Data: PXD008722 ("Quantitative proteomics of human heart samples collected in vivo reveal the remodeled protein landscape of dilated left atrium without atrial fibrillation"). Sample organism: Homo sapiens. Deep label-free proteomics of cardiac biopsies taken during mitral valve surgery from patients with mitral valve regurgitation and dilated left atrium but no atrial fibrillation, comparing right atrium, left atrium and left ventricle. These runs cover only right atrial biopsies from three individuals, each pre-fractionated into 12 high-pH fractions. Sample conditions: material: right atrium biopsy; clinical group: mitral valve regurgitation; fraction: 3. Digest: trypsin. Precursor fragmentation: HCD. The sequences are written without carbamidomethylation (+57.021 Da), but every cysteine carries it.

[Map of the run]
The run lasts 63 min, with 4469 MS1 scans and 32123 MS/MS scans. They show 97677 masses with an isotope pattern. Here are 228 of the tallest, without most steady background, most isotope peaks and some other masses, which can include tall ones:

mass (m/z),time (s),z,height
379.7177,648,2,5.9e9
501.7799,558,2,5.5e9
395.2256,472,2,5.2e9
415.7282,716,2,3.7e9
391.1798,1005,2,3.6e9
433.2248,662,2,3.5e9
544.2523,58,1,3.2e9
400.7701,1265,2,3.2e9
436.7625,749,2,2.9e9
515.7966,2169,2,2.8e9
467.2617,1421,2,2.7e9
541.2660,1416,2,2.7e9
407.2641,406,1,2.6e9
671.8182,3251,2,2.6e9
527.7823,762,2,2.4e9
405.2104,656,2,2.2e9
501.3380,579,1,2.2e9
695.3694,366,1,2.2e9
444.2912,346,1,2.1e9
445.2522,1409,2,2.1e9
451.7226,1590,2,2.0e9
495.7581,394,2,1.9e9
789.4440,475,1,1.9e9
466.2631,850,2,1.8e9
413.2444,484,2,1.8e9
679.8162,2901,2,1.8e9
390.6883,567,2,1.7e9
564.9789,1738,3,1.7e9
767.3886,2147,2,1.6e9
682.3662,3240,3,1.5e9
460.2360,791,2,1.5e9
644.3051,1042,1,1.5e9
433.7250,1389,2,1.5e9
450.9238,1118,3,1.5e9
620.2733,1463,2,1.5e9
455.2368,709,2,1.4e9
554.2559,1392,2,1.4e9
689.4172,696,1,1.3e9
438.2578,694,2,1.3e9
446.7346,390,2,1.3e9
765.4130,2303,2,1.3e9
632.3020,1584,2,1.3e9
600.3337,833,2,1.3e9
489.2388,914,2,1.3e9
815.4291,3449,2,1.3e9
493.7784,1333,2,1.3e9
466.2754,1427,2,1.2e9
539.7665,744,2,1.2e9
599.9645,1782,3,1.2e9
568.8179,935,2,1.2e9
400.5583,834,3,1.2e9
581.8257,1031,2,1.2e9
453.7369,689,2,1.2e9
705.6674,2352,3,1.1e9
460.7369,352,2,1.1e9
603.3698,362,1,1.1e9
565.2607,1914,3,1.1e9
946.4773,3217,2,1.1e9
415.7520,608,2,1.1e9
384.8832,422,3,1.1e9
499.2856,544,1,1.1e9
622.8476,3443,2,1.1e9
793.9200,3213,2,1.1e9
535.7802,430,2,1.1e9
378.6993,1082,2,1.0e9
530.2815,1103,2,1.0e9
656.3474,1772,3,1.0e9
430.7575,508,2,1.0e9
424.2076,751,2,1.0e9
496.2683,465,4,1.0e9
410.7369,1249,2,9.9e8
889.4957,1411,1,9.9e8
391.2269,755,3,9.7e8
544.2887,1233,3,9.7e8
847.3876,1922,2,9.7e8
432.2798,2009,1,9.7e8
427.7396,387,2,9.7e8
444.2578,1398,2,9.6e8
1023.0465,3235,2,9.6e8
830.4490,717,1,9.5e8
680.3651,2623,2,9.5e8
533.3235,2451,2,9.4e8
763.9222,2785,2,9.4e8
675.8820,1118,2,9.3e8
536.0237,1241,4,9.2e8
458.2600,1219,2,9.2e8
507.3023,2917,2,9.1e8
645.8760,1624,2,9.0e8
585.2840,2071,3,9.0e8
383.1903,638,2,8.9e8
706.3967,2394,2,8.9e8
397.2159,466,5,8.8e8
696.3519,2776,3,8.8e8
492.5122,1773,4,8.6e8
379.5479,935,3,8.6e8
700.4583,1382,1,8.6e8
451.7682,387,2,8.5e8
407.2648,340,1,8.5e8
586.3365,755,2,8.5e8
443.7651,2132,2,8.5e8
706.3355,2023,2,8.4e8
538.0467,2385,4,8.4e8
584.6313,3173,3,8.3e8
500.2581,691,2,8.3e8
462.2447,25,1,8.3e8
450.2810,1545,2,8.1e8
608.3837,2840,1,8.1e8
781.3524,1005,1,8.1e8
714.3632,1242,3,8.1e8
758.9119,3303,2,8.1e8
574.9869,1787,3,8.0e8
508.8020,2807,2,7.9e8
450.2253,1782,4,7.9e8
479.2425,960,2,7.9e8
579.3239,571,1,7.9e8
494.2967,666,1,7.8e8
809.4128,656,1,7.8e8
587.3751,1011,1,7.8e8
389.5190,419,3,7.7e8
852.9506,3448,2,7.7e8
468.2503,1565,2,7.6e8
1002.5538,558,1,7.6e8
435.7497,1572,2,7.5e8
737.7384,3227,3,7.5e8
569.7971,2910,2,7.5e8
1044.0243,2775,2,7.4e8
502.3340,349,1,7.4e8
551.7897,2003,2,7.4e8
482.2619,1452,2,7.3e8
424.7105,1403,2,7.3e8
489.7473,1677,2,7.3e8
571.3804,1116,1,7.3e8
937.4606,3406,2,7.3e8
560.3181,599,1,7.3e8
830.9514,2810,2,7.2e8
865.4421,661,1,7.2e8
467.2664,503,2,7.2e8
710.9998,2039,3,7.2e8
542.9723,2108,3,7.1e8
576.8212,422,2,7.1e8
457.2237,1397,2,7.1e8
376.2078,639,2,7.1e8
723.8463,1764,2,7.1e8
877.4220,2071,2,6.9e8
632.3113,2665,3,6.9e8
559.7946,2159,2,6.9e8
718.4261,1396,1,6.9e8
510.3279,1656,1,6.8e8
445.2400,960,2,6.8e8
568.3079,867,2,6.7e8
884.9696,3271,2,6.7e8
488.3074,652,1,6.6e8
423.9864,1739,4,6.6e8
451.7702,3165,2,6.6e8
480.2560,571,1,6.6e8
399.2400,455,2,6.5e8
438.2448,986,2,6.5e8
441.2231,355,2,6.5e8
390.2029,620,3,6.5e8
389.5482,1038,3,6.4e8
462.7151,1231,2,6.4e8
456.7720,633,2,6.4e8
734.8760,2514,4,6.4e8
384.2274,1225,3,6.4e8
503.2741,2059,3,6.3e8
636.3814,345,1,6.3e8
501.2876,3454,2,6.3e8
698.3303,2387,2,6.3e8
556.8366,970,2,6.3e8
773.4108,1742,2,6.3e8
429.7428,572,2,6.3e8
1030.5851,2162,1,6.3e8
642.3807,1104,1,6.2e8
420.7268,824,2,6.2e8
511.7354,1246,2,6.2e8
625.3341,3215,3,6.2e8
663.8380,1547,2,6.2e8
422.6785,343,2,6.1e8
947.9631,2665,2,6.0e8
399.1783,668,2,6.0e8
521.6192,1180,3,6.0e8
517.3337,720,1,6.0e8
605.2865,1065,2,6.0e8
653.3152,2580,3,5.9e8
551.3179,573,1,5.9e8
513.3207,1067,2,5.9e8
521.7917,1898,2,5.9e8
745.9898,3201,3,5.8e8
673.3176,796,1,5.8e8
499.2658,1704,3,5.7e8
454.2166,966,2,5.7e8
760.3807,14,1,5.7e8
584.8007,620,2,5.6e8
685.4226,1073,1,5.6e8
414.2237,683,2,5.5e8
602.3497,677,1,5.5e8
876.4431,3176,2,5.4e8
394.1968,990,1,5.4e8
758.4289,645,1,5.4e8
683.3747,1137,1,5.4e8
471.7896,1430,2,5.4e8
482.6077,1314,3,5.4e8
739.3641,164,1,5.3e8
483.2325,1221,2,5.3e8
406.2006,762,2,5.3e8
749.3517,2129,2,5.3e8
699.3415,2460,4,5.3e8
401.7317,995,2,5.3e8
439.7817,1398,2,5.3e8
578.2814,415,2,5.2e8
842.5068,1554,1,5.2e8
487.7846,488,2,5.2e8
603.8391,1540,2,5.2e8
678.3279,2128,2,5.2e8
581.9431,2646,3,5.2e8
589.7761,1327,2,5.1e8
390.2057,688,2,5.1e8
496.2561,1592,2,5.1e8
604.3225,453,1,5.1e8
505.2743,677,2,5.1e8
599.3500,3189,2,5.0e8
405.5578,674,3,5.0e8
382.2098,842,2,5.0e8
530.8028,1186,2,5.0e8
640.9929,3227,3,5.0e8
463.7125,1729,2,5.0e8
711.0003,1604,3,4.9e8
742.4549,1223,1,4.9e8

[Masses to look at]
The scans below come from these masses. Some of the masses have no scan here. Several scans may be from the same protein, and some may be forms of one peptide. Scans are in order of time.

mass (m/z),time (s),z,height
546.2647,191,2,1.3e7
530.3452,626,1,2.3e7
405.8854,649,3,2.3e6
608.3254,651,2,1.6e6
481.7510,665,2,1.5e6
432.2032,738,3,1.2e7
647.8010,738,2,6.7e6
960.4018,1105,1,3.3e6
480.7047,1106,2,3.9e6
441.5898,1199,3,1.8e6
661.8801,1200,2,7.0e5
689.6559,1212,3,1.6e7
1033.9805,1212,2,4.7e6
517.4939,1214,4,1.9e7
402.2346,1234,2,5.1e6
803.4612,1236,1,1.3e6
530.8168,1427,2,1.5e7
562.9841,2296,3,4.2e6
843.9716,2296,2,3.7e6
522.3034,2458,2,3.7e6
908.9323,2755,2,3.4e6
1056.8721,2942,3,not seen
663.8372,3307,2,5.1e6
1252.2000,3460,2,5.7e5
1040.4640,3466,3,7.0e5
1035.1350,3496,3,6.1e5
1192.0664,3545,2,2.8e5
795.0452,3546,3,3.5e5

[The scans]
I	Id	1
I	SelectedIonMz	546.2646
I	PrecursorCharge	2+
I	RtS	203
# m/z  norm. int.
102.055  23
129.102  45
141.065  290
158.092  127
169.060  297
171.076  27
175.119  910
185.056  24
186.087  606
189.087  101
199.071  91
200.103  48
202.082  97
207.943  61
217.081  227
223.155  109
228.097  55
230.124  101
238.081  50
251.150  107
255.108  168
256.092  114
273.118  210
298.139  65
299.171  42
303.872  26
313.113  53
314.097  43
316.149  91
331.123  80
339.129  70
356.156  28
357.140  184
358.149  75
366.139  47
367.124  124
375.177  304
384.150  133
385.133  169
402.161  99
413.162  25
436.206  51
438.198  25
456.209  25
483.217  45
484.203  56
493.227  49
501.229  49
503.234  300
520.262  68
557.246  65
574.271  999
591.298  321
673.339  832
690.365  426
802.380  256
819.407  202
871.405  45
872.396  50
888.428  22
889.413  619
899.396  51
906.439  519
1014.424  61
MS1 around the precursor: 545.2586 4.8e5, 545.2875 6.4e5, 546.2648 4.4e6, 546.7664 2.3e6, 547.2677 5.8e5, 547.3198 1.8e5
Peak identities: -
Peptide call: unassigned

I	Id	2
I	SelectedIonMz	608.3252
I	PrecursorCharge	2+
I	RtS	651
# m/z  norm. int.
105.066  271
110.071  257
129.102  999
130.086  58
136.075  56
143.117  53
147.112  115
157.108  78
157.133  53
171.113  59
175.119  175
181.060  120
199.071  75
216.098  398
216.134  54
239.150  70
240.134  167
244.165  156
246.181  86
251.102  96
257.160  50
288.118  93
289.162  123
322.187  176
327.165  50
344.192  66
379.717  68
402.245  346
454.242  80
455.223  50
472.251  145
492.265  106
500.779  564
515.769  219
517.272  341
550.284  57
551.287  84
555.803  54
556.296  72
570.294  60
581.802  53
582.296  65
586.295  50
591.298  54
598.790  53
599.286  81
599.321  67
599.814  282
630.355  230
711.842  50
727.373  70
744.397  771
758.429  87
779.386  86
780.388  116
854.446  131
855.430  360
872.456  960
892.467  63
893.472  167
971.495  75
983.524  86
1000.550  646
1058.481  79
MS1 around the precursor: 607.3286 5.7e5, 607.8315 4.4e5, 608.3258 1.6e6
Peak identities: 175.119 y1 +R; 289.162 y2 +N; 402.245 y3 +I; 517.272 y4 +D; 630.355 y5 +I; 744.397 y6 +N; 872.456 y7 +Q; 1000.550 y8 +K; 500.779 y8++; 216.098 b2 +SQ; 344.192 b3 +K; 472.251 b4 +Q; 586.295 b5 +N; 157.108 y1-H2O; 727.373 y6-NH3; 854.446 y7-H2O; 855.430 y7-NH3; 983.524 y8-NH3; 492.265 y8-NH3++; 555.803 y9-H2O++; 556.296 y9-NH3++; 199.071 b2-NH3; 327.165 b3-NH3; 454.242 b4-H2O; 455.223 b4-NH3; 599.321 prec-H2O++; 599.814 prec-NH3++; 257.160 internal QK
Peptide call: SQKQNIDINR
Conf.: 99%
Protein: Dedicator of cytokinesis protein 1 (DOCK1, Q14185)

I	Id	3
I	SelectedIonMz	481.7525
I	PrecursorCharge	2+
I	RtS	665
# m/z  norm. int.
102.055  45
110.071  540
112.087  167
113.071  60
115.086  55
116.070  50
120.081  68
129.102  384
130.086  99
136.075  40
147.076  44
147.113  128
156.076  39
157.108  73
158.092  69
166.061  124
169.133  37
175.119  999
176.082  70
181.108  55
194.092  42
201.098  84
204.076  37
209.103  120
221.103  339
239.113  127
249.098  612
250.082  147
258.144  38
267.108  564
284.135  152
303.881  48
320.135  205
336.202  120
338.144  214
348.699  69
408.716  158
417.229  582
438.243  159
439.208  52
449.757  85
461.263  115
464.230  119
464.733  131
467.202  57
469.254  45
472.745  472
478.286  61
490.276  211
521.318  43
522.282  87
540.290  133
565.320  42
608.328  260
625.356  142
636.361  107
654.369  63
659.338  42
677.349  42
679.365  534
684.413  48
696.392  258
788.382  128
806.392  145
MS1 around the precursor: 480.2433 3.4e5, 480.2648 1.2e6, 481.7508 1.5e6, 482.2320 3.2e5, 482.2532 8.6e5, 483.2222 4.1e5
Peak identities: 175.119 y1 +R; 478.286 y3 +FR; 625.356 y4 +F; 696.392 y5 +A; 348.699 y5++; 417.229 y6++ +H; 267.108 b2 +EH; 338.144 b3 +A; 788.382 b6 +FFR; 157.108 y1-H2O; 158.092 y1-NH3; 461.263 y3-NH3; 608.328 y4-NH3; 679.365 y5-NH3; 408.716 y6-NH3++; 249.098 b2-H2O; 320.135 b3-H2O; 467.202 b4-H2O; 102.055 a1; 239.113 a2; 472.745 prec-H2O++; 181.108 internal HA-CO; 209.103 internal HA; 522.282 internal AFFR; 110.071 imm H; 112.087 imm R-NH3; 120.081 imm F
Peptide call: EHAFFRR
Conf.: 99%
Protein: Protein kinase C alpha type (PRKCA, P17252)

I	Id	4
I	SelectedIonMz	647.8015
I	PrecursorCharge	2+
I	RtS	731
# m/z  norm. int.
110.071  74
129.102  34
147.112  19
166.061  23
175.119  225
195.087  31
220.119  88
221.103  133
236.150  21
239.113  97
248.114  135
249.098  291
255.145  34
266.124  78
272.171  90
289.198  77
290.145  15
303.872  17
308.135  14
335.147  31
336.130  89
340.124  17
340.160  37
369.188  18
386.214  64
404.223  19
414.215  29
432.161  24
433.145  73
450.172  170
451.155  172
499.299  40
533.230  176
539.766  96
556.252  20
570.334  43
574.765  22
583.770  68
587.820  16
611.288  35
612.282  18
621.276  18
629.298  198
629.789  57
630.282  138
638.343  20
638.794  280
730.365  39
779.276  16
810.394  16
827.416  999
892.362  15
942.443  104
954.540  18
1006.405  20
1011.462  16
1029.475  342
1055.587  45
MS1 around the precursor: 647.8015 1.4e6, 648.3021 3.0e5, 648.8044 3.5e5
Peak identities: 175.119 y1 +R; 272.171 y2 +P; 386.214 y3 +N; 499.299 y4 +L; 570.334 y5 +A; 730.365 y6 +C; 827.416 y7 +P; 414.215 y7++; 942.443 y8 +D; 1029.475 y9 +S; 583.770 y10++ +H; 266.124 b2 +QH; 255.145 y2-NH3; 369.188 y3-NH3; 810.394 y7-NH3; 1011.462 y9-H2O; 574.765 y10-H2O++; 248.114 b2-H2O; 249.098 b2-NH3; 335.147 b3-H2O; 336.130 b3-NH3; 450.172 b4-H2O; 451.155 b4-NH3; 779.276 b7-NH3; 892.362 b8-NH3; 1006.405 b9-NH3; 638.794 prec-H2O++; 340.124 internal HSD; 556.252 internal PCALN; 110.071 imm H
Peptide call: QHSDPCALNPR
Conf.: 99%
Protein: von Willebrand factor (VWF, P04275)

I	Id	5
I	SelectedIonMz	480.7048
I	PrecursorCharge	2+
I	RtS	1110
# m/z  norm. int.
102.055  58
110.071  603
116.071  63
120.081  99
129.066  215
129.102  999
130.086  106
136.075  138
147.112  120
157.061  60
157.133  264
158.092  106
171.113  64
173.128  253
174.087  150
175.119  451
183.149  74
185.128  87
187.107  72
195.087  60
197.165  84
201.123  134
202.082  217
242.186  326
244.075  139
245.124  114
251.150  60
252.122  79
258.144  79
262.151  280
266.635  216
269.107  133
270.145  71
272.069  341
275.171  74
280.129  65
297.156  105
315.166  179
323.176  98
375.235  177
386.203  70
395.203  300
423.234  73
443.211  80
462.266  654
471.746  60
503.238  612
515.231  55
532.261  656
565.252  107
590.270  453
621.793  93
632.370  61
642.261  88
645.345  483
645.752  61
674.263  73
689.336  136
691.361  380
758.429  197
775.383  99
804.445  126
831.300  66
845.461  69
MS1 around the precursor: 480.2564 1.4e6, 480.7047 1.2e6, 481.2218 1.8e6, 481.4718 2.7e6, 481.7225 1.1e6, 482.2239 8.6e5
Peak identities: 175.119 y1 +R; 503.238 y4 +PCA; 252.122 y4++; 590.270 y5 +S; 689.336 y6 +V; 272.069 b2 +[Gln->pyro-Glu]-QC; 158.092 y1-NH3; 244.075 a2
Peptide call: [Gln->pyro-Glu]-QCVSPCAR
Conf.: 99%
Protein: von Willebrand factor (VWF, P04275)

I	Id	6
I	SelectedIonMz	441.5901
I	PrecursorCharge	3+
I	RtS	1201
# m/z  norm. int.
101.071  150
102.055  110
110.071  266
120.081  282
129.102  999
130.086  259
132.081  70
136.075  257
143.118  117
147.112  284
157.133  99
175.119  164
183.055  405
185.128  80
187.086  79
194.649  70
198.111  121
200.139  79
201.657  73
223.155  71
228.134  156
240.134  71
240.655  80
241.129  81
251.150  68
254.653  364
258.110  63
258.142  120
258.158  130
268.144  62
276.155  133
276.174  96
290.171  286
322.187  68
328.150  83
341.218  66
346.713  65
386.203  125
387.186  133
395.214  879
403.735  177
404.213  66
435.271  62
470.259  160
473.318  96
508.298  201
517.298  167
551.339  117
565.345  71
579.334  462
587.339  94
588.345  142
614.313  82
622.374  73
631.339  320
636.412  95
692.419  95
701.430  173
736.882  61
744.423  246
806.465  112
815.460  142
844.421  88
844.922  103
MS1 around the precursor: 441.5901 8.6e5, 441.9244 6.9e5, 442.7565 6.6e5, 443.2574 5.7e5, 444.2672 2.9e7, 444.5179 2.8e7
Peak identities: 147.112 y1 +K; 276.155 y2 +E; 404.213 y3 +Q; 517.298 y4 +L; 631.339 y5 +N; 744.423 y6 +L; 815.460 y7 +A; 258.158 b2 +TR; 395.214 b3 +H; 198.111 b3++; 508.298 b4 +L; 254.653 b4++; 579.334 b5 +A; 290.171 b5++; 692.419 b6 +L; 346.713 b6++; 806.465 b7 +N; 403.735 b7++; 129.102 y1-H2O; 130.086 y1-NH3; 258.142 y2-H2O; 386.203 y3-H2O; 387.186 y3-NH3; 614.313 y5-NH3; 241.129 b2-NH3; 551.339 a5; 157.133 internal LA-CO; 185.128 internal LA; 200.139 internal LN-CO; 223.155 internal HL-CO; 228.134 internal LN; 251.150 internal HL; 258.110 internal QE; 322.187 internal HLA; 341.218 internal LNL; 435.271 internal HLAL; 101.071 imm Q; 102.055 imm E; 110.071 imm H
Peptide call: TRHLALNLQEK
Conf.: 99%
Protein: Structural maintenance of chromosomes protein 1A (SMC1A, Q14683)

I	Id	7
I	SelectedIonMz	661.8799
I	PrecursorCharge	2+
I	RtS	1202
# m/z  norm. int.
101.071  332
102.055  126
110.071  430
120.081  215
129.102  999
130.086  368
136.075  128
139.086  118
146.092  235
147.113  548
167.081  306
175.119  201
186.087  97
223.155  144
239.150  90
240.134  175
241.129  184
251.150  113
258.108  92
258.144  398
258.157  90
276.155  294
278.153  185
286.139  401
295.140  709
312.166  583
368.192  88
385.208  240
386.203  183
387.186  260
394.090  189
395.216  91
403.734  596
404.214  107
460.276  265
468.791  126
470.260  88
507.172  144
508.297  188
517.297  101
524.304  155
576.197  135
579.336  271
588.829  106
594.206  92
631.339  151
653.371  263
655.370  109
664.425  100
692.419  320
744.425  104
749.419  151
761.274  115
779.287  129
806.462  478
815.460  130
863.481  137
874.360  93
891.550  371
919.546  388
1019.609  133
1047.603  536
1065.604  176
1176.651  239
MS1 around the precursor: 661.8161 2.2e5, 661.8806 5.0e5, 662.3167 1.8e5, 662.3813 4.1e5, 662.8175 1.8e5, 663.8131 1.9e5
Same neutral mass as scan 6, in a different charge state and at about the same time. Recurring here: that scan's b7++, y1, y2, y3, y4, y5, y6 and y7.
Peak identities: 147.113 y1 +K; 276.155 y2 +E; 404.214 y3 +Q; 517.297 y4 +L; 631.339 y5 +N; 744.425 y6 +L; 815.460 y7 +A; 1065.604 y9 +HL; 258.157 b2 +TR; 395.216 b3 +H; 508.297 b4 +L; 579.336 b5 +A; 692.419 b6 +L; 806.462 b7 +N; 403.734 b7++; 919.546 b8 +L; 460.276 b8++; 1047.603 b9 +Q; 524.304 b9++; 1176.651 b10 +E; 588.829 b10++; 129.102 y1-H2O; 130.086 y1-NH3; 258.144 y2-H2O; 386.203 y3-H2O; 387.186 y3-NH3; 241.129 b2-NH3; 664.425 a6; 891.550 a8; 1019.609 a9; 653.371 prec-NH3++; 223.155 internal HL-CO; 251.150 internal HL; 258.108 internal QE; 101.071 imm Q; 102.055 imm E; 110.071 imm H
Peptide call: TRHLALNLQEK
Conf.: 99%
Protein: Structural maintenance of chromosomes protein 1A (SMC1A, Q14683)

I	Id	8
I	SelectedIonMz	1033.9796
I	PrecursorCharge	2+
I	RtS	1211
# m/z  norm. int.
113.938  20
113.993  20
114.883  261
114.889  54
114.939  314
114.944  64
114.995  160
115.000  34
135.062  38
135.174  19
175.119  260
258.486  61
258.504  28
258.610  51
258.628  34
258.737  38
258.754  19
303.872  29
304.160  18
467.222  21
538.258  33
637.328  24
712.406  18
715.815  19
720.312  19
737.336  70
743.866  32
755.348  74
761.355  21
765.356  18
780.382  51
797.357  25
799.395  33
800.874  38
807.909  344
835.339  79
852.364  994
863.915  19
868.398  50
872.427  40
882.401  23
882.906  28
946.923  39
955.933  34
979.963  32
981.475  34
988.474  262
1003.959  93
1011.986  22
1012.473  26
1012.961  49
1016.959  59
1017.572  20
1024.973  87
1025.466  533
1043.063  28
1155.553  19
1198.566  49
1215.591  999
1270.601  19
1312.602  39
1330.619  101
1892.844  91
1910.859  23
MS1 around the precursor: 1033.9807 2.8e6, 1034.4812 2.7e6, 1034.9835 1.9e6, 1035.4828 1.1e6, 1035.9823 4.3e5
Peak identities: 175.119 y1 +R; 304.160 y2 +E; 467.222 y3 +Y; 538.258 y4 +A; 637.328 y5 +V; 797.357 y6 +C; 868.398 y7 +A; 981.475 y8 +L; 1215.591 y10 +PH; 1330.619 y11 +D; 743.866 y12++ +R; 807.909 y13++ +K; 872.427 y14++ +E; 737.336 b5; 852.364 b6 +D; 1270.601 b10; 715.815 b11++ +C; 765.356 b12++ +V; 800.874 b13++ +A; 882.401 b14++ +Y; 1892.844 b15 +E; 946.923 b15++; 1198.566 y10-NH3; 1312.602 y11-H2O; 799.395 y13-NH3++; 863.915 y14-NH3++; 720.312 b5-NH3; 835.339 b6-NH3; 1024.973 prec-H2O++; 1025.466 prec-NH3++; 882.906 b14++ isotope
Peptide call: YCEKRDPHLACVAYER
Conf.: 99%
Protein: Clathrin heavy chain 1 (CLTC, Q00610) (or a close relative)

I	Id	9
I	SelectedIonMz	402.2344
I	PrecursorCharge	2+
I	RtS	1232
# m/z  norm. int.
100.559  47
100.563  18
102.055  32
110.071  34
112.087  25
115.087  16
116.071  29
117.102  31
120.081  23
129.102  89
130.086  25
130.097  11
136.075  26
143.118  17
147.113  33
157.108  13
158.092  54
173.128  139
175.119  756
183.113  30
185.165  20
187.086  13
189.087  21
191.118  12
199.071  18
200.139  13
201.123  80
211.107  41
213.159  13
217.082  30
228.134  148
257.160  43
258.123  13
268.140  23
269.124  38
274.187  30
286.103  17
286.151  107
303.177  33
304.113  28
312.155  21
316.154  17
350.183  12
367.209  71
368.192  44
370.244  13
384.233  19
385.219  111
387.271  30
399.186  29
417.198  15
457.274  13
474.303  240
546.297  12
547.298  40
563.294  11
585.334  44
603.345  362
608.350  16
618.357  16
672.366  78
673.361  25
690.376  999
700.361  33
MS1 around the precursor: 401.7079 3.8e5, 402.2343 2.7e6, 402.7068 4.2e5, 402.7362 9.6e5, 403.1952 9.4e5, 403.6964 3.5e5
Peak identities: 175.119 y1 +R; 274.187 y2 +V; 387.271 y3 +L; 474.303 y4 +S; 603.345 y5 +E; 690.376 y6 +S; 201.123 b2 +IS; 417.198 b4 +ES; 157.108 y1-H2O; 158.092 y1-NH3; 257.160 y2-NH3; 370.244 y3-NH3; 457.274 y4-NH3; 585.334 y5-H2O; 672.366 y6-H2O; 183.113 b2-H2O; 312.155 b3-H2O; 399.186 b4-H2O; 173.128 a2; 185.165 internal LV-CO; 189.087 internal SE-CO; 199.071 internal SE-H2O; 213.159 internal LV; 217.082 internal SE; 286.103 internal SES-H2O; 304.113 internal SES; 102.055 imm E; 112.087 imm R-NH3
Peptide call: ISESLVR
Conf.: 90%

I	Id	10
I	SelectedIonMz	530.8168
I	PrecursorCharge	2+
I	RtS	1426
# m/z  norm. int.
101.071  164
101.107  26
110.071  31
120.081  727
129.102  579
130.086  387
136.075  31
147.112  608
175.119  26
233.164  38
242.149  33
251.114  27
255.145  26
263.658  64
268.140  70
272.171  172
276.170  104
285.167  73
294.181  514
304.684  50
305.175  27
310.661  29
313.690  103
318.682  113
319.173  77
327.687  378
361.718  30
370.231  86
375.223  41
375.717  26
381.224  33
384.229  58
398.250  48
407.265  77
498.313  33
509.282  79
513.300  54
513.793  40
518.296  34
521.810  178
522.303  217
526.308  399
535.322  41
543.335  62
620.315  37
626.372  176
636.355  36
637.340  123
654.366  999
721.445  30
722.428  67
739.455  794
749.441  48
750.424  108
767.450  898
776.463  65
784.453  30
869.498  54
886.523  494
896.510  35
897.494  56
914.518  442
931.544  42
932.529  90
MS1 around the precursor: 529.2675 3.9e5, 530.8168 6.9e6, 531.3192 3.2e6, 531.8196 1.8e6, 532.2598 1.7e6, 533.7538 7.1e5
Peak identities: 147.112 y1 +K; 294.181 y2 +F; 407.265 y3 +L; 535.322 y4 +Q; 776.463 y6 +LQ; 285.167 b2 +QR; 398.250 b3 +L; 526.308 b4 +Q; 263.658 b4++; 654.366 b5 +Q; 327.687 b5++; 767.450 b6 +L; 384.229 b6++; 914.518 b7 +F; 129.102 y1-H2O; 130.086 y1-NH3; 276.170 y2-H2O; 518.296 y4-NH3; 268.140 b2-NH3; 381.224 b3-NH3; 509.282 b4-NH3; 255.145 b4-NH3++; 636.355 b5-H2O; 637.340 b5-NH3; 318.682 b5-H2O++; 319.173 b5-NH3++; 749.441 b6-H2O; 750.424 b6-NH3; 375.223 b6-H2O++; 375.717 b6-NH3++; 896.510 b7-H2O; 897.494 b7-NH3; 101.071 a1; 498.313 a4; 626.372 a5; 739.455 a6; 886.523 a7; 521.810 prec-H2O++; 522.303 prec-NH3++; 242.149 internal LQ; 101.107 imm K; 120.081 imm F
Peptide call: QRLQQLFK
Conf.: 99%
Protein: Mitochondrial import receptor subunit TOM7 homolog (TOMM7, Q9P0U1)

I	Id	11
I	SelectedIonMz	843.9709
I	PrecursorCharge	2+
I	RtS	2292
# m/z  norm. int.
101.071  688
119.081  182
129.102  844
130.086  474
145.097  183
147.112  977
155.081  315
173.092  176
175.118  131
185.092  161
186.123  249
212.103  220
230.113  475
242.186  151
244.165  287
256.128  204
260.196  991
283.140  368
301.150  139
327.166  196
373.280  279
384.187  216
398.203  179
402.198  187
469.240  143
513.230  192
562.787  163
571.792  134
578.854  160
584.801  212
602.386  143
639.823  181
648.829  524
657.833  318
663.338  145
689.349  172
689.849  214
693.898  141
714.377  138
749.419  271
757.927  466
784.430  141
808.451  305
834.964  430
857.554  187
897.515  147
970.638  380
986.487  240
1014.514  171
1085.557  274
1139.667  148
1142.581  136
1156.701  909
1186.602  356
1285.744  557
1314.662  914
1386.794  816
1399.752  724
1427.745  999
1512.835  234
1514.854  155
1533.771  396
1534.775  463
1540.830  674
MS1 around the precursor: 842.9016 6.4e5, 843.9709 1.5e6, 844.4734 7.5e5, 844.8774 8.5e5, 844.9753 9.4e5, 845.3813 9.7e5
Peak identities: 147.112 y1 +K; 260.196 y2 +L; 373.280 y3 +I; 602.386 y5 +TQ; 857.554 y7 +RV; 970.638 y8 +L; 1156.701 y10 +GE; 578.854 y10++; 1285.744 y11 +E; 1386.794 y12 +T; 693.898 y12++; 1514.854 y13 +Q; 757.927 y13++; 808.451 y14++ +T; 173.092 b2 +AT; 301.150 b3 +Q; 402.198 b4 +T; 986.487 b9; 1085.557 b10 +V; 1186.602 b11 +T; 1314.662 b12 +Q; 657.833 b12++; 1427.745 b13 +I; 714.377 b13++; 1540.830 b14 +L; 129.102 y1-H2O; 130.086 y1-NH3; 242.186 y2-H2O; 1139.667 y10-NH3; 749.419 y13-NH3++; 155.081 b2-H2O; 283.140 b3-H2O; 384.187 b4-H2O; 513.230 b5-H2O; 584.801 b11-H2O++; 648.829 b12-H2O++; 145.097 a2; 1399.752 a13; 1512.835 a14; 834.964 prec-H2O++; 212.103 internal TQ-H2O; 230.113 internal TQ; 101.071 imm Q
Peptide call: ATQTEGELRVTQILK
Conf.: 99%
Protein: BolA-like protein 3 (BOLA3, Q53S33)

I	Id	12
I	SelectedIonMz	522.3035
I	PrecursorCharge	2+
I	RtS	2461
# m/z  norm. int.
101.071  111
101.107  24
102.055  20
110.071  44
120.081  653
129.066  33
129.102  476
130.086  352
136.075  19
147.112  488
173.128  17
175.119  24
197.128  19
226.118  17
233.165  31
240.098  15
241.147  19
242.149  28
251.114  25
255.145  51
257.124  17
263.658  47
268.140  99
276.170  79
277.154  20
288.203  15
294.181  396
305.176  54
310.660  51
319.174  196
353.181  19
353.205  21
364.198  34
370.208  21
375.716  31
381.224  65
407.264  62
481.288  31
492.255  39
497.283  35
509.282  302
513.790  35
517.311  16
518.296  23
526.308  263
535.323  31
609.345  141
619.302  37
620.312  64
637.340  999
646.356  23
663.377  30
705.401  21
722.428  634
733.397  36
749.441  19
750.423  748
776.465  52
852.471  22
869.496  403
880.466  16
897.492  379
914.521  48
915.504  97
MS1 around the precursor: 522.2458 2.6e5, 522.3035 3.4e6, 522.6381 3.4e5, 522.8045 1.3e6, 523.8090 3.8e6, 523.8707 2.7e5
Against scan 10, the neutral mass is about 17.03 Da lighter. Shared peaks include scan 10's y1, y2, y3, y4 and y6. Moved by the same mass, divided by the ion's charge: scan 10's b2 to 268.140, b3 to 381.224, b4 to 509.282, b4++ to 255.145, b5 to 637.340.
Peak identities: 147.112 y1 +K; 294.181 y2 +F; 407.264 y3 +L; 535.323 y4 +Q; 663.377 y5 +Q; 776.465 y6 +L; 268.140 b2 +[Gln->pyro-Glu]-QR; 381.224 b3 +L; 509.282 b4 +Q; 255.145 b4++; 637.340 b5 +Q; 319.174 b5++; 750.423 b6 +L; 375.716 b6++; 897.492 b7 +F; 129.102 y1-H2O; 130.086 y1-NH3; 276.170 y2-H2O; 277.154 y2-NH3; 517.311 y4-H2O; 518.296 y4-NH3; 646.356 y5-NH3; 251.114 b2-NH3; 364.198 b3-NH3; 492.255 b4-NH3; 620.312 b5-NH3; 310.660 b5-NH3++; 733.397 b6-NH3; 880.466 b7-NH3; 481.288 a4; 609.345 a5; 722.428 a6; 869.496 a7; 513.790 prec-NH3++; 242.149 internal LQ; 257.124 internal QQ; 370.208 internal LQQ; 526.308 internal RLQQ; 101.071 imm Q; 101.107 imm K; 120.081 imm F
Peptide call: [Gln->pyro-Glu]-QRLQQLFK
Conf.: 99%
Protein: Mitochondrial import receptor subunit TOM7 homolog (TOMM7, Q9P0U1)

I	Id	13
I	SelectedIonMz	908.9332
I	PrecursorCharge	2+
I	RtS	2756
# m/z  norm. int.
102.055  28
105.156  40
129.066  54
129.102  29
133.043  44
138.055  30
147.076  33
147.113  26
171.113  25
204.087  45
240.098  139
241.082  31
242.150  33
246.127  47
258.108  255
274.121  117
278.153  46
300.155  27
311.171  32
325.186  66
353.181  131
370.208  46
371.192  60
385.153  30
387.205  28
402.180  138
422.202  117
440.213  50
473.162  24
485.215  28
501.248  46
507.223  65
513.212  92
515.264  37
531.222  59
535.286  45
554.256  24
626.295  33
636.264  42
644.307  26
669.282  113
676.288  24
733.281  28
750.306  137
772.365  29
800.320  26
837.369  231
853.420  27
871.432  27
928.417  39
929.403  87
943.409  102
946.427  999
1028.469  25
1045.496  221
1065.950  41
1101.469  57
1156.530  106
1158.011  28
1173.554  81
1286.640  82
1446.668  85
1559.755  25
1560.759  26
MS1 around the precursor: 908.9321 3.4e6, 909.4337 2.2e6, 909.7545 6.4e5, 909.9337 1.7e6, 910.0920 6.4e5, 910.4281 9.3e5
Peak identities: 147.113 y1 +K; 278.153 y2 +M; 507.223 y4 +ND; 636.264 y5 +E; 750.306 y6 +N; 946.427 y8 +PV; 1045.496 y9 +V; 1173.554 y10 +Q; 1286.640 y11 +L; 1446.668 y12 +C; 1559.755 y13 +I; 258.108 b2 +EQ; 371.192 b3 +I; 531.222 b4 +C; 644.307 b5 +L; 772.365 b6 +Q; 871.432 b7 +V; 129.102 y1-H2O; 733.281 y6-NH3; 928.417 y8-H2O; 929.403 y8-NH3; 1028.469 y9-NH3; 1156.530 y10-NH3; 240.098 b2-H2O; 241.082 b2-NH3; 353.181 b3-H2O; 513.212 b4-H2O; 626.295 b5-H2O; 853.420 b7-H2O; 102.055 a1; 242.150 internal QI; 246.127 internal IC-CO; 274.121 internal IC; 311.171 internal PVN; 325.186 internal QVP; 387.205 internal ICL; 402.180 internal QIC; 440.213 internal PVNE; 473.162 internal NEND; 501.248 internal CLQV; 515.264 internal QICL; 554.256 internal PVNEN; 669.282 internal PVNEND; 133.043 imm C(cam); 1560.759 y13 isotope
Peptide call: EQICLQVPVNENDMK
Conf.: 99%
Protein: 5-formyltetrahydrofolate cyclo-ligase (MTHFS, P49914)

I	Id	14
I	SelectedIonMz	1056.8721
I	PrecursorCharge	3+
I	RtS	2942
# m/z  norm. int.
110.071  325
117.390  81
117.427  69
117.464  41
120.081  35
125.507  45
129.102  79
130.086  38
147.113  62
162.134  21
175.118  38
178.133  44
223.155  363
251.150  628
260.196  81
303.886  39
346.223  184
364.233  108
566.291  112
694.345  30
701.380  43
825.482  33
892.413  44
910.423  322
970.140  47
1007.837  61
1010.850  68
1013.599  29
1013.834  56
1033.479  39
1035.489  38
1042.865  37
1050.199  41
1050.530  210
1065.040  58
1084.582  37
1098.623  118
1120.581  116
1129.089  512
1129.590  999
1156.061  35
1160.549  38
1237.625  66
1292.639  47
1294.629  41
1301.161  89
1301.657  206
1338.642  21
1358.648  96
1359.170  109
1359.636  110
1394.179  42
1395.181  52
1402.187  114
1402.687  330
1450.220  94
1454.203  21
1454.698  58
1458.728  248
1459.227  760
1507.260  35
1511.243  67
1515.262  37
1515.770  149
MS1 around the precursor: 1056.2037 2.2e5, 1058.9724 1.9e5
Peak identities: 147.113 y1 +K; 260.196 y2 +L; 701.380 y6; 1098.623 y9 +QIR; 1129.089 y19++; 1301.161 y22++ +QTD; 1402.187 y24++ +SD; 1458.728 y25++ +L; 1515.262 y26++ +L; 251.150 b2 +HL; 364.233 b3 +L; 566.291 b5 +SD; 694.345 b6 +Q; 910.423 b8 +TD; 1454.203 b25++; 129.102 y1-H2O; 130.086 y1-NH3; 1120.581 y19-NH3++; 1292.639 y22-NH3++; 1450.220 y25-NH3++; 346.223 b3-H2O; 892.413 b8-H2O; 223.155 a2; 1050.199 prec-H2O+++; 1050.530 prec-NH3+++; 110.071 imm H; 120.081 imm F; 1129.590 y19++ isotope; 1301.657 y22++ isotope; 1402.687 y24++ isotope; 1454.698 b25++ isotope; 1459.227 y25++ isotope; 1515.770 y26++ isotope
Peptide call: HLLSDQTDPFNRSPLTMDQIRPNTELK with an M+2 precursor
Conf.: 75%
Could also be: HLLSDQTDPFN[Deamidated]RSPLTMDQIRPNTELK with an M+1 precursor, 15%
Protein: Ubiquitin conjugation factor E4 A (UBE4A, Q14139)

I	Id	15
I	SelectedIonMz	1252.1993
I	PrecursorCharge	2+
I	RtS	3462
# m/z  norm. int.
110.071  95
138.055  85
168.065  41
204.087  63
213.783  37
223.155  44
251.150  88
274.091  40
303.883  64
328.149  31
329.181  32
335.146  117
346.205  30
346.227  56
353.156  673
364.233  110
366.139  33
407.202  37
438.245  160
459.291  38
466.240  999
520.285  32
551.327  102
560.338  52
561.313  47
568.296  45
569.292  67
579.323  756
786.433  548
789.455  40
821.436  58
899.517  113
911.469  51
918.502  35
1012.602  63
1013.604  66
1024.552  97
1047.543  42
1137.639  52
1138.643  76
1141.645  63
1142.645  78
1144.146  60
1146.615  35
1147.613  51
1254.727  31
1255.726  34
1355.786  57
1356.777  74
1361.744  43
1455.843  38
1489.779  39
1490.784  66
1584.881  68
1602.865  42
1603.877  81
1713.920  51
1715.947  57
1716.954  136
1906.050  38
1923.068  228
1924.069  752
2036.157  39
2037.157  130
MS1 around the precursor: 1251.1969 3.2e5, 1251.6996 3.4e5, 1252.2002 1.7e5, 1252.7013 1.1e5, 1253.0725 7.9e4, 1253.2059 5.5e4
Peak identities: 346.205 y3 +QAK; 459.291 y4 +L; 560.338 y5 +T; 786.433 y7 +PE; 899.517 y8 +L; 1012.602 y9 +L; 1141.645 y10 +E; 1254.727 y11 +L; 1355.786 y12 +T; 1923.068 y17; 2036.157 y18 +I; 353.156 b3 +SQH; 466.240 b4 +I; 579.323 b5 +I; 789.455 b7 +PL; 918.502 b8 +E; 1047.543 b9 +E; 1146.615 b10 +V; 1489.779 b13 +TLE; 1602.865 b14 +L; 1715.947 b15 +L; 329.181 y3-NH3; 1906.050 y17-NH3; 335.146 b3-H2O; 561.313 b5-H2O; 438.245 a4; 551.327 a5; 223.155 internal HI-CO; 251.150 internal HI; 328.149 internal PET; 364.233 internal HII; 568.296 internal PLEEV; 569.292 internal PETLQ; 110.071 imm H; 1013.604 y9 isotope; 1142.645 y10 isotope; 1147.613 b10 isotope; 1255.726 y11 isotope; 1490.784 b13 isotope; 1603.877 b14 isotope; 1716.954 b15 isotope; 1924.069 y17 isotope; 2037.157 y18 isotope
Peptide call: SQHIIPLEEVTLELLPETLQAK with an M+2 precursor
Conf.: 99%
Protein: Pleckstrin homology domain-containing family F member 1 (PLEKHF1, Q96S99)

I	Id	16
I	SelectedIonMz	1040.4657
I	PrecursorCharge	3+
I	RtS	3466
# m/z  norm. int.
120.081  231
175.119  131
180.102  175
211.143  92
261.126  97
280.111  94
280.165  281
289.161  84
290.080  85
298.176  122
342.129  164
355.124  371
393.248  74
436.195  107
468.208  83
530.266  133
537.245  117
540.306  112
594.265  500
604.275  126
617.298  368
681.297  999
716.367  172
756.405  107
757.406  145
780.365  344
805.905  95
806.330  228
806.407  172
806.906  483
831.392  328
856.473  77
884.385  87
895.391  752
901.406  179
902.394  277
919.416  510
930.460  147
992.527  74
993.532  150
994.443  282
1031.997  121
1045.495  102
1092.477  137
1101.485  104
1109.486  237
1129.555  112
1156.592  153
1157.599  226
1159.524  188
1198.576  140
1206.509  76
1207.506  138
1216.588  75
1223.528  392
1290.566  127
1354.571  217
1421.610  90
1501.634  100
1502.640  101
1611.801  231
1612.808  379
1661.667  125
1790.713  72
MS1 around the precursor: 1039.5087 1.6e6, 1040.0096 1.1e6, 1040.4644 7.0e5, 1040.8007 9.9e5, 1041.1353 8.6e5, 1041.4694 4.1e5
Peak identities: 175.119 y1 +R; 289.161 y2 +N; 436.195 y3 +M[Oxidation]; 537.245 y4 +T; 594.265 y5 +G; 681.297 y6 +S; 780.365 y7 +V; 895.391 y8 +D; 1109.486 y10 +DV; 1223.528 y11 +N; 1354.571 y12 +M; 1501.634 y13 +F; 1661.667 y14 +C; 1790.713 y15 +E; 261.126 b2 +LM[Oxidation]; 604.275 b6; 806.330 b8 +SD; 919.416 b9 +L; 1129.555 b11 +PL; 1216.588 b12 +S; 530.266 y5-CH4SO; 617.298 y6-CH4SO; 716.367 y7-CH4SO; 831.392 y8-CH4SO; 930.460 y9-CH4SO; 1045.495 y10-CH4SO; 1159.524 y11-CH4SO; 1206.509 y11-NH3; 1290.566 y12-CH4SO; 1421.610 y26-NH3++; 901.406 b9-H2O; 902.394 b9-NH3; 1198.576 b12-H2O; 211.143 internal LP; 280.165 internal PLS-H2O; 290.080 internal EC; 298.176 internal PLS; 120.081 imm F; 1502.640 y13 isotope
Peptide call: LM[Oxidation]SANASDLPLSIECFMNDVDVSGTM[Oxidation]NR
Conf.: 99%
Protein: Heat shock 70 kDa protein 4 (HSPA4, P34932)

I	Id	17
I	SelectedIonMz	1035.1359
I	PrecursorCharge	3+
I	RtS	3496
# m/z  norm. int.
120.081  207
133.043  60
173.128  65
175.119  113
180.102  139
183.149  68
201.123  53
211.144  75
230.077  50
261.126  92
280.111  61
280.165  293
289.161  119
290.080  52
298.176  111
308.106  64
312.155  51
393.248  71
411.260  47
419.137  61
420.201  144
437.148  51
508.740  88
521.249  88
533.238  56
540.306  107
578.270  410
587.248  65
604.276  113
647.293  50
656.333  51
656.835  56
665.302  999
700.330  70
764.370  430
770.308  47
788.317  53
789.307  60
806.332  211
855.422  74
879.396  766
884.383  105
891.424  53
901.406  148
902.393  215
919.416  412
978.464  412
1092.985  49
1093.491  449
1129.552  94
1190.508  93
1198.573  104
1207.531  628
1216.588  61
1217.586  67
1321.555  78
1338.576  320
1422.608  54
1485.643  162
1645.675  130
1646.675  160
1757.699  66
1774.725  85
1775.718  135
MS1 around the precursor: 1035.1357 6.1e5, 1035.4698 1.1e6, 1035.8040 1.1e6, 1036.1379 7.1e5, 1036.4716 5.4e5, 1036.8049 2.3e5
Relative to scan 16, the neutral mass is about 15.99 Da lighter. Shared peaks include that scan's b2, b6, b8, b9, b11, b12, y1 and y2. Shifted by that mass: that scan's y3 to 420.201, y4 to 521.249, y5 to 578.270, y6 to 665.302, y7 to 764.370.
Peak identities: 175.119 y1 +R; 289.161 y2 +N; 420.201 y3 +M; 521.249 y4 +T; 578.270 y5 +G; 665.302 y6 +S; 764.370 y7 +V; 879.396 y8 +D; 978.464 y9 +V; 1093.491 y10 +D; 1207.531 y11 +N; 1338.576 y12 +M; 1485.643 y13 +F; 1645.675 y14 +C; 1774.725 y15 +E; 1092.985 y19++; 261.126 b2 +LM[Oxidation]; 533.238 b5 +SAN; 604.276 b6 +A; 806.332 b8 +SD; 919.416 b9 +L; 1129.552 b11 +PL; 1216.588 b12 +S; 647.293 y6-H2O; 1190.508 y11-NH3; 1321.555 y12-NH3; 1757.699 y15-NH3; 587.248 b6-NH3; 788.317 b8-H2O; 789.307 b8-NH3; 855.422 b9-CH4SO; 901.406 b9-H2O; 902.393 b9-NH3; 1198.573 b12-H2O; 891.424 a9; 173.128 internal LS-CO; 183.149 internal LP-CO; 201.123 internal LS; 211.144 internal LP; 230.077 internal ND; 280.111 internal CF-CO; 280.165 internal PLS-H2O; 290.080 internal EC; 298.176 internal PLS; 308.106 internal CF; 411.260 internal LPLS; 419.137 internal ECF-H2O; 437.148 internal ECF; 700.330 internal PLSIEC; 120.081 imm F; 133.043 imm C(cam); 1217.586 b12 isotope; 1646.675 y14 isotope; 1775.718 y15 isotope
Peptide call: LM[Oxidation]SANASDLPLSIECFMNDVDVSGTMNR
Conf.: 99%
Protein: Heat shock 70 kDa protein 4 (HSPA4, P34932)

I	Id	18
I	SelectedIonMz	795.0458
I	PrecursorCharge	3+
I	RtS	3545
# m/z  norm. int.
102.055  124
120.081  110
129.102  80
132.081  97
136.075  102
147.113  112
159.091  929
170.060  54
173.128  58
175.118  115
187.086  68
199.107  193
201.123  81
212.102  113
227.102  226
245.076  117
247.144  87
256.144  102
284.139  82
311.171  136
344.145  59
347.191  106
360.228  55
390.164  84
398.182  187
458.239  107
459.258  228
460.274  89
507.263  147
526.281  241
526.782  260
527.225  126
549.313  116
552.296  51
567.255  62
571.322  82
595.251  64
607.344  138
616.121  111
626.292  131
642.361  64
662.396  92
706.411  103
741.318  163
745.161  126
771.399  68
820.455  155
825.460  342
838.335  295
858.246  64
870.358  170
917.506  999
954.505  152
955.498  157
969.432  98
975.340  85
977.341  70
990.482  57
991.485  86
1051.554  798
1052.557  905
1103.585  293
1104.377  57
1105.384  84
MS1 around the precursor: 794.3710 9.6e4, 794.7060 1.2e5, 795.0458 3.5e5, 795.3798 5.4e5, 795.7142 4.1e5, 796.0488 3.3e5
Peak identities: 147.113 y1 +K; 347.191 y3 +AE; 460.274 y4 +I; 607.344 y5 +F; 706.411 y6 +V; 820.455 y7 +N; 917.506 y8 +P; 459.258 y8++; 1103.585 y9 +W; 552.296 y9++; 595.251 b5; 838.335 b7 +NE; 129.102 y1-H2O; 567.255 a5; 311.171 internal PNV; 344.145 internal EVD; 360.228 internal VFI; 398.182 internal PWN; 458.239 internal PNVF; 527.225 internal PWNE; 571.322 internal PNVFI; 626.292 internal PWNEV; 642.361 internal PNVFIA; 741.318 internal PWNEVD; 102.055 imm E; 120.081 imm F; 159.091 imm W
Peptide call: [Gln->pyro-Glu]-QEAPWNEVDEVWPNVFIAEK
Conf.: 99%
Protein: Serine/threonine/tyrosine-interacting-like protein 2 (STYXL2, Q5VZP5)

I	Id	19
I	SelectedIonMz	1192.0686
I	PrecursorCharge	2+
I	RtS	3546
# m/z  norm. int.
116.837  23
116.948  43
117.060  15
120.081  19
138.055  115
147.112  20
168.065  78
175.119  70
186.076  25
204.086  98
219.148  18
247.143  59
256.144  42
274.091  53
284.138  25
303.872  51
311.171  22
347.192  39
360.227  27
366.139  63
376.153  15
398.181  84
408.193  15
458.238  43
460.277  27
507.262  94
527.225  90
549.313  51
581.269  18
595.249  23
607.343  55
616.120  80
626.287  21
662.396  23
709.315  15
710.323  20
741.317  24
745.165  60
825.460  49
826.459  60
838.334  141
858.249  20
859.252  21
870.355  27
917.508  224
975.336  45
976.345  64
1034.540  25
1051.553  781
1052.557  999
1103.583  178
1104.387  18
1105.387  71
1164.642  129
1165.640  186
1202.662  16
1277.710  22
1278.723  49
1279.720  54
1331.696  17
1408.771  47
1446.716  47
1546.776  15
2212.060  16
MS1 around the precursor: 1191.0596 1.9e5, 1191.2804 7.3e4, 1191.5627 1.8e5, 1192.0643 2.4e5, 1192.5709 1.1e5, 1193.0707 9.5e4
Same neutral mass as scan 18, in a different charge state and at about the same time. The peaks in common include that scan's b5, b7, y1, y3, y4, y5, y8 and y9.
Peak identities: 147.112 y1 +K; 347.192 y3 +AE; 460.277 y4 +I; 607.343 y5 +F; 917.508 y8 +PNV; 1103.583 y9 +W; 1202.662 y10 +V; 1331.696 y11 +E; 1446.716 y12 +D; 595.249 b5; 838.334 b7 +NE; 120.081 imm F
Peptide call: [Gln->pyro-Glu]-QEAPWNEVDEVWPNVFIAEK
Conf.: 99%
Protein: Serine/threonine/tyrosine-interacting-like protein 2 (STYXL2, Q5VZP5)

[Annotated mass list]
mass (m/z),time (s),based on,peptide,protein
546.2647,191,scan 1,unknown,-
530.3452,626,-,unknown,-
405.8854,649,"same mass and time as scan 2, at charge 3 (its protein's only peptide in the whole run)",SQKQNIDINR,DOCK1 (rests on one peptide)
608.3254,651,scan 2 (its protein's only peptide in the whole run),SQKQNIDINR,DOCK1 (rests on one peptide)
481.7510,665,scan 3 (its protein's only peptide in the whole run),EHAFFRR,PRKCA (rests on one peptide)
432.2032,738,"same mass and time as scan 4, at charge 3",QHSDPCALNPR,VWF
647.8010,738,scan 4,QHSDPCALNPR,VWF
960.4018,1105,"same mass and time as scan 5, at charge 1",[Gln->pyro-Glu]-QCVSPCAR,VWF
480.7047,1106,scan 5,[Gln->pyro-Glu]-QCVSPCAR,VWF
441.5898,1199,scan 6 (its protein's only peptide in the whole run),TRHLALNLQEK,SMC1A (rests on one peptide)
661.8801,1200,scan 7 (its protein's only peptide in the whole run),TRHLALNLQEK,SMC1A (rests on one peptide)
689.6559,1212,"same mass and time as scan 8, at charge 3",YCEKRDPHLACVAYER,CLTC (or a close relative)
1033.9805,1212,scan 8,YCEKRDPHLACVAYER,CLTC (or a close relative)
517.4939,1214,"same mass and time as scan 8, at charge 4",YCEKRDPHLACVAYER,CLTC (or a close relative)
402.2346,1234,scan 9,ISESLVR,-
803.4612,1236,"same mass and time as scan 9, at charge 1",ISESLVR,-
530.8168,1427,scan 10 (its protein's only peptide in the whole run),QRLQQLFK,TOMM7 (rests on one peptide)
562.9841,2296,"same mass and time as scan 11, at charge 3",ATQTEGELRVTQILK,BOLA3
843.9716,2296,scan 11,ATQTEGELRVTQILK,BOLA3
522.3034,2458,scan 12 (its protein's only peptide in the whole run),[Gln->pyro-Glu]-QRLQQLFK,TOMM7 (rests on one peptide)
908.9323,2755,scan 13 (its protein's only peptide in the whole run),EQICLQVPVNENDMK,MTHFS (rests on one peptide)
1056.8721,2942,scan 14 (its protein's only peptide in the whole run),HLLSDQTDPFNRSPLTMDQIRPNTELK with an M+2 precursor (uncertain),UBE4A (rests on one peptide)
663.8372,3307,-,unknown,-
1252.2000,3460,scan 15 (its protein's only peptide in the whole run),SQHIIPLEEVTLELLPETLQAK with an M+2 precursor,PLEKHF1 (rests on one peptide)
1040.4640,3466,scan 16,LM[Oxidation]SANASDLPLSIECFMNDVDVSGTM[Oxidation]NR,HSPA4
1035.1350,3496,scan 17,LM[Oxidation]SANASDLPLSIECFMNDVDVSGTMNR,HSPA4
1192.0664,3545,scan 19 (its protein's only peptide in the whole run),[Gln->pyro-Glu]-QEAPWNEVDEVWPNVFIAEK,STYXL2 (rests on one peptide)
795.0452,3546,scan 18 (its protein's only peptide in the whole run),[Gln->pyro-Glu]-QEAPWNEVDEVWPNVFIAEK,STYXL2 (rests on one peptide)

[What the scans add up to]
- Scans 4 and 5: 2 peptides of von Willebrand factor (VWF, P04275). These scans cover residues 303-310 and 565-575 of its 2813 residues.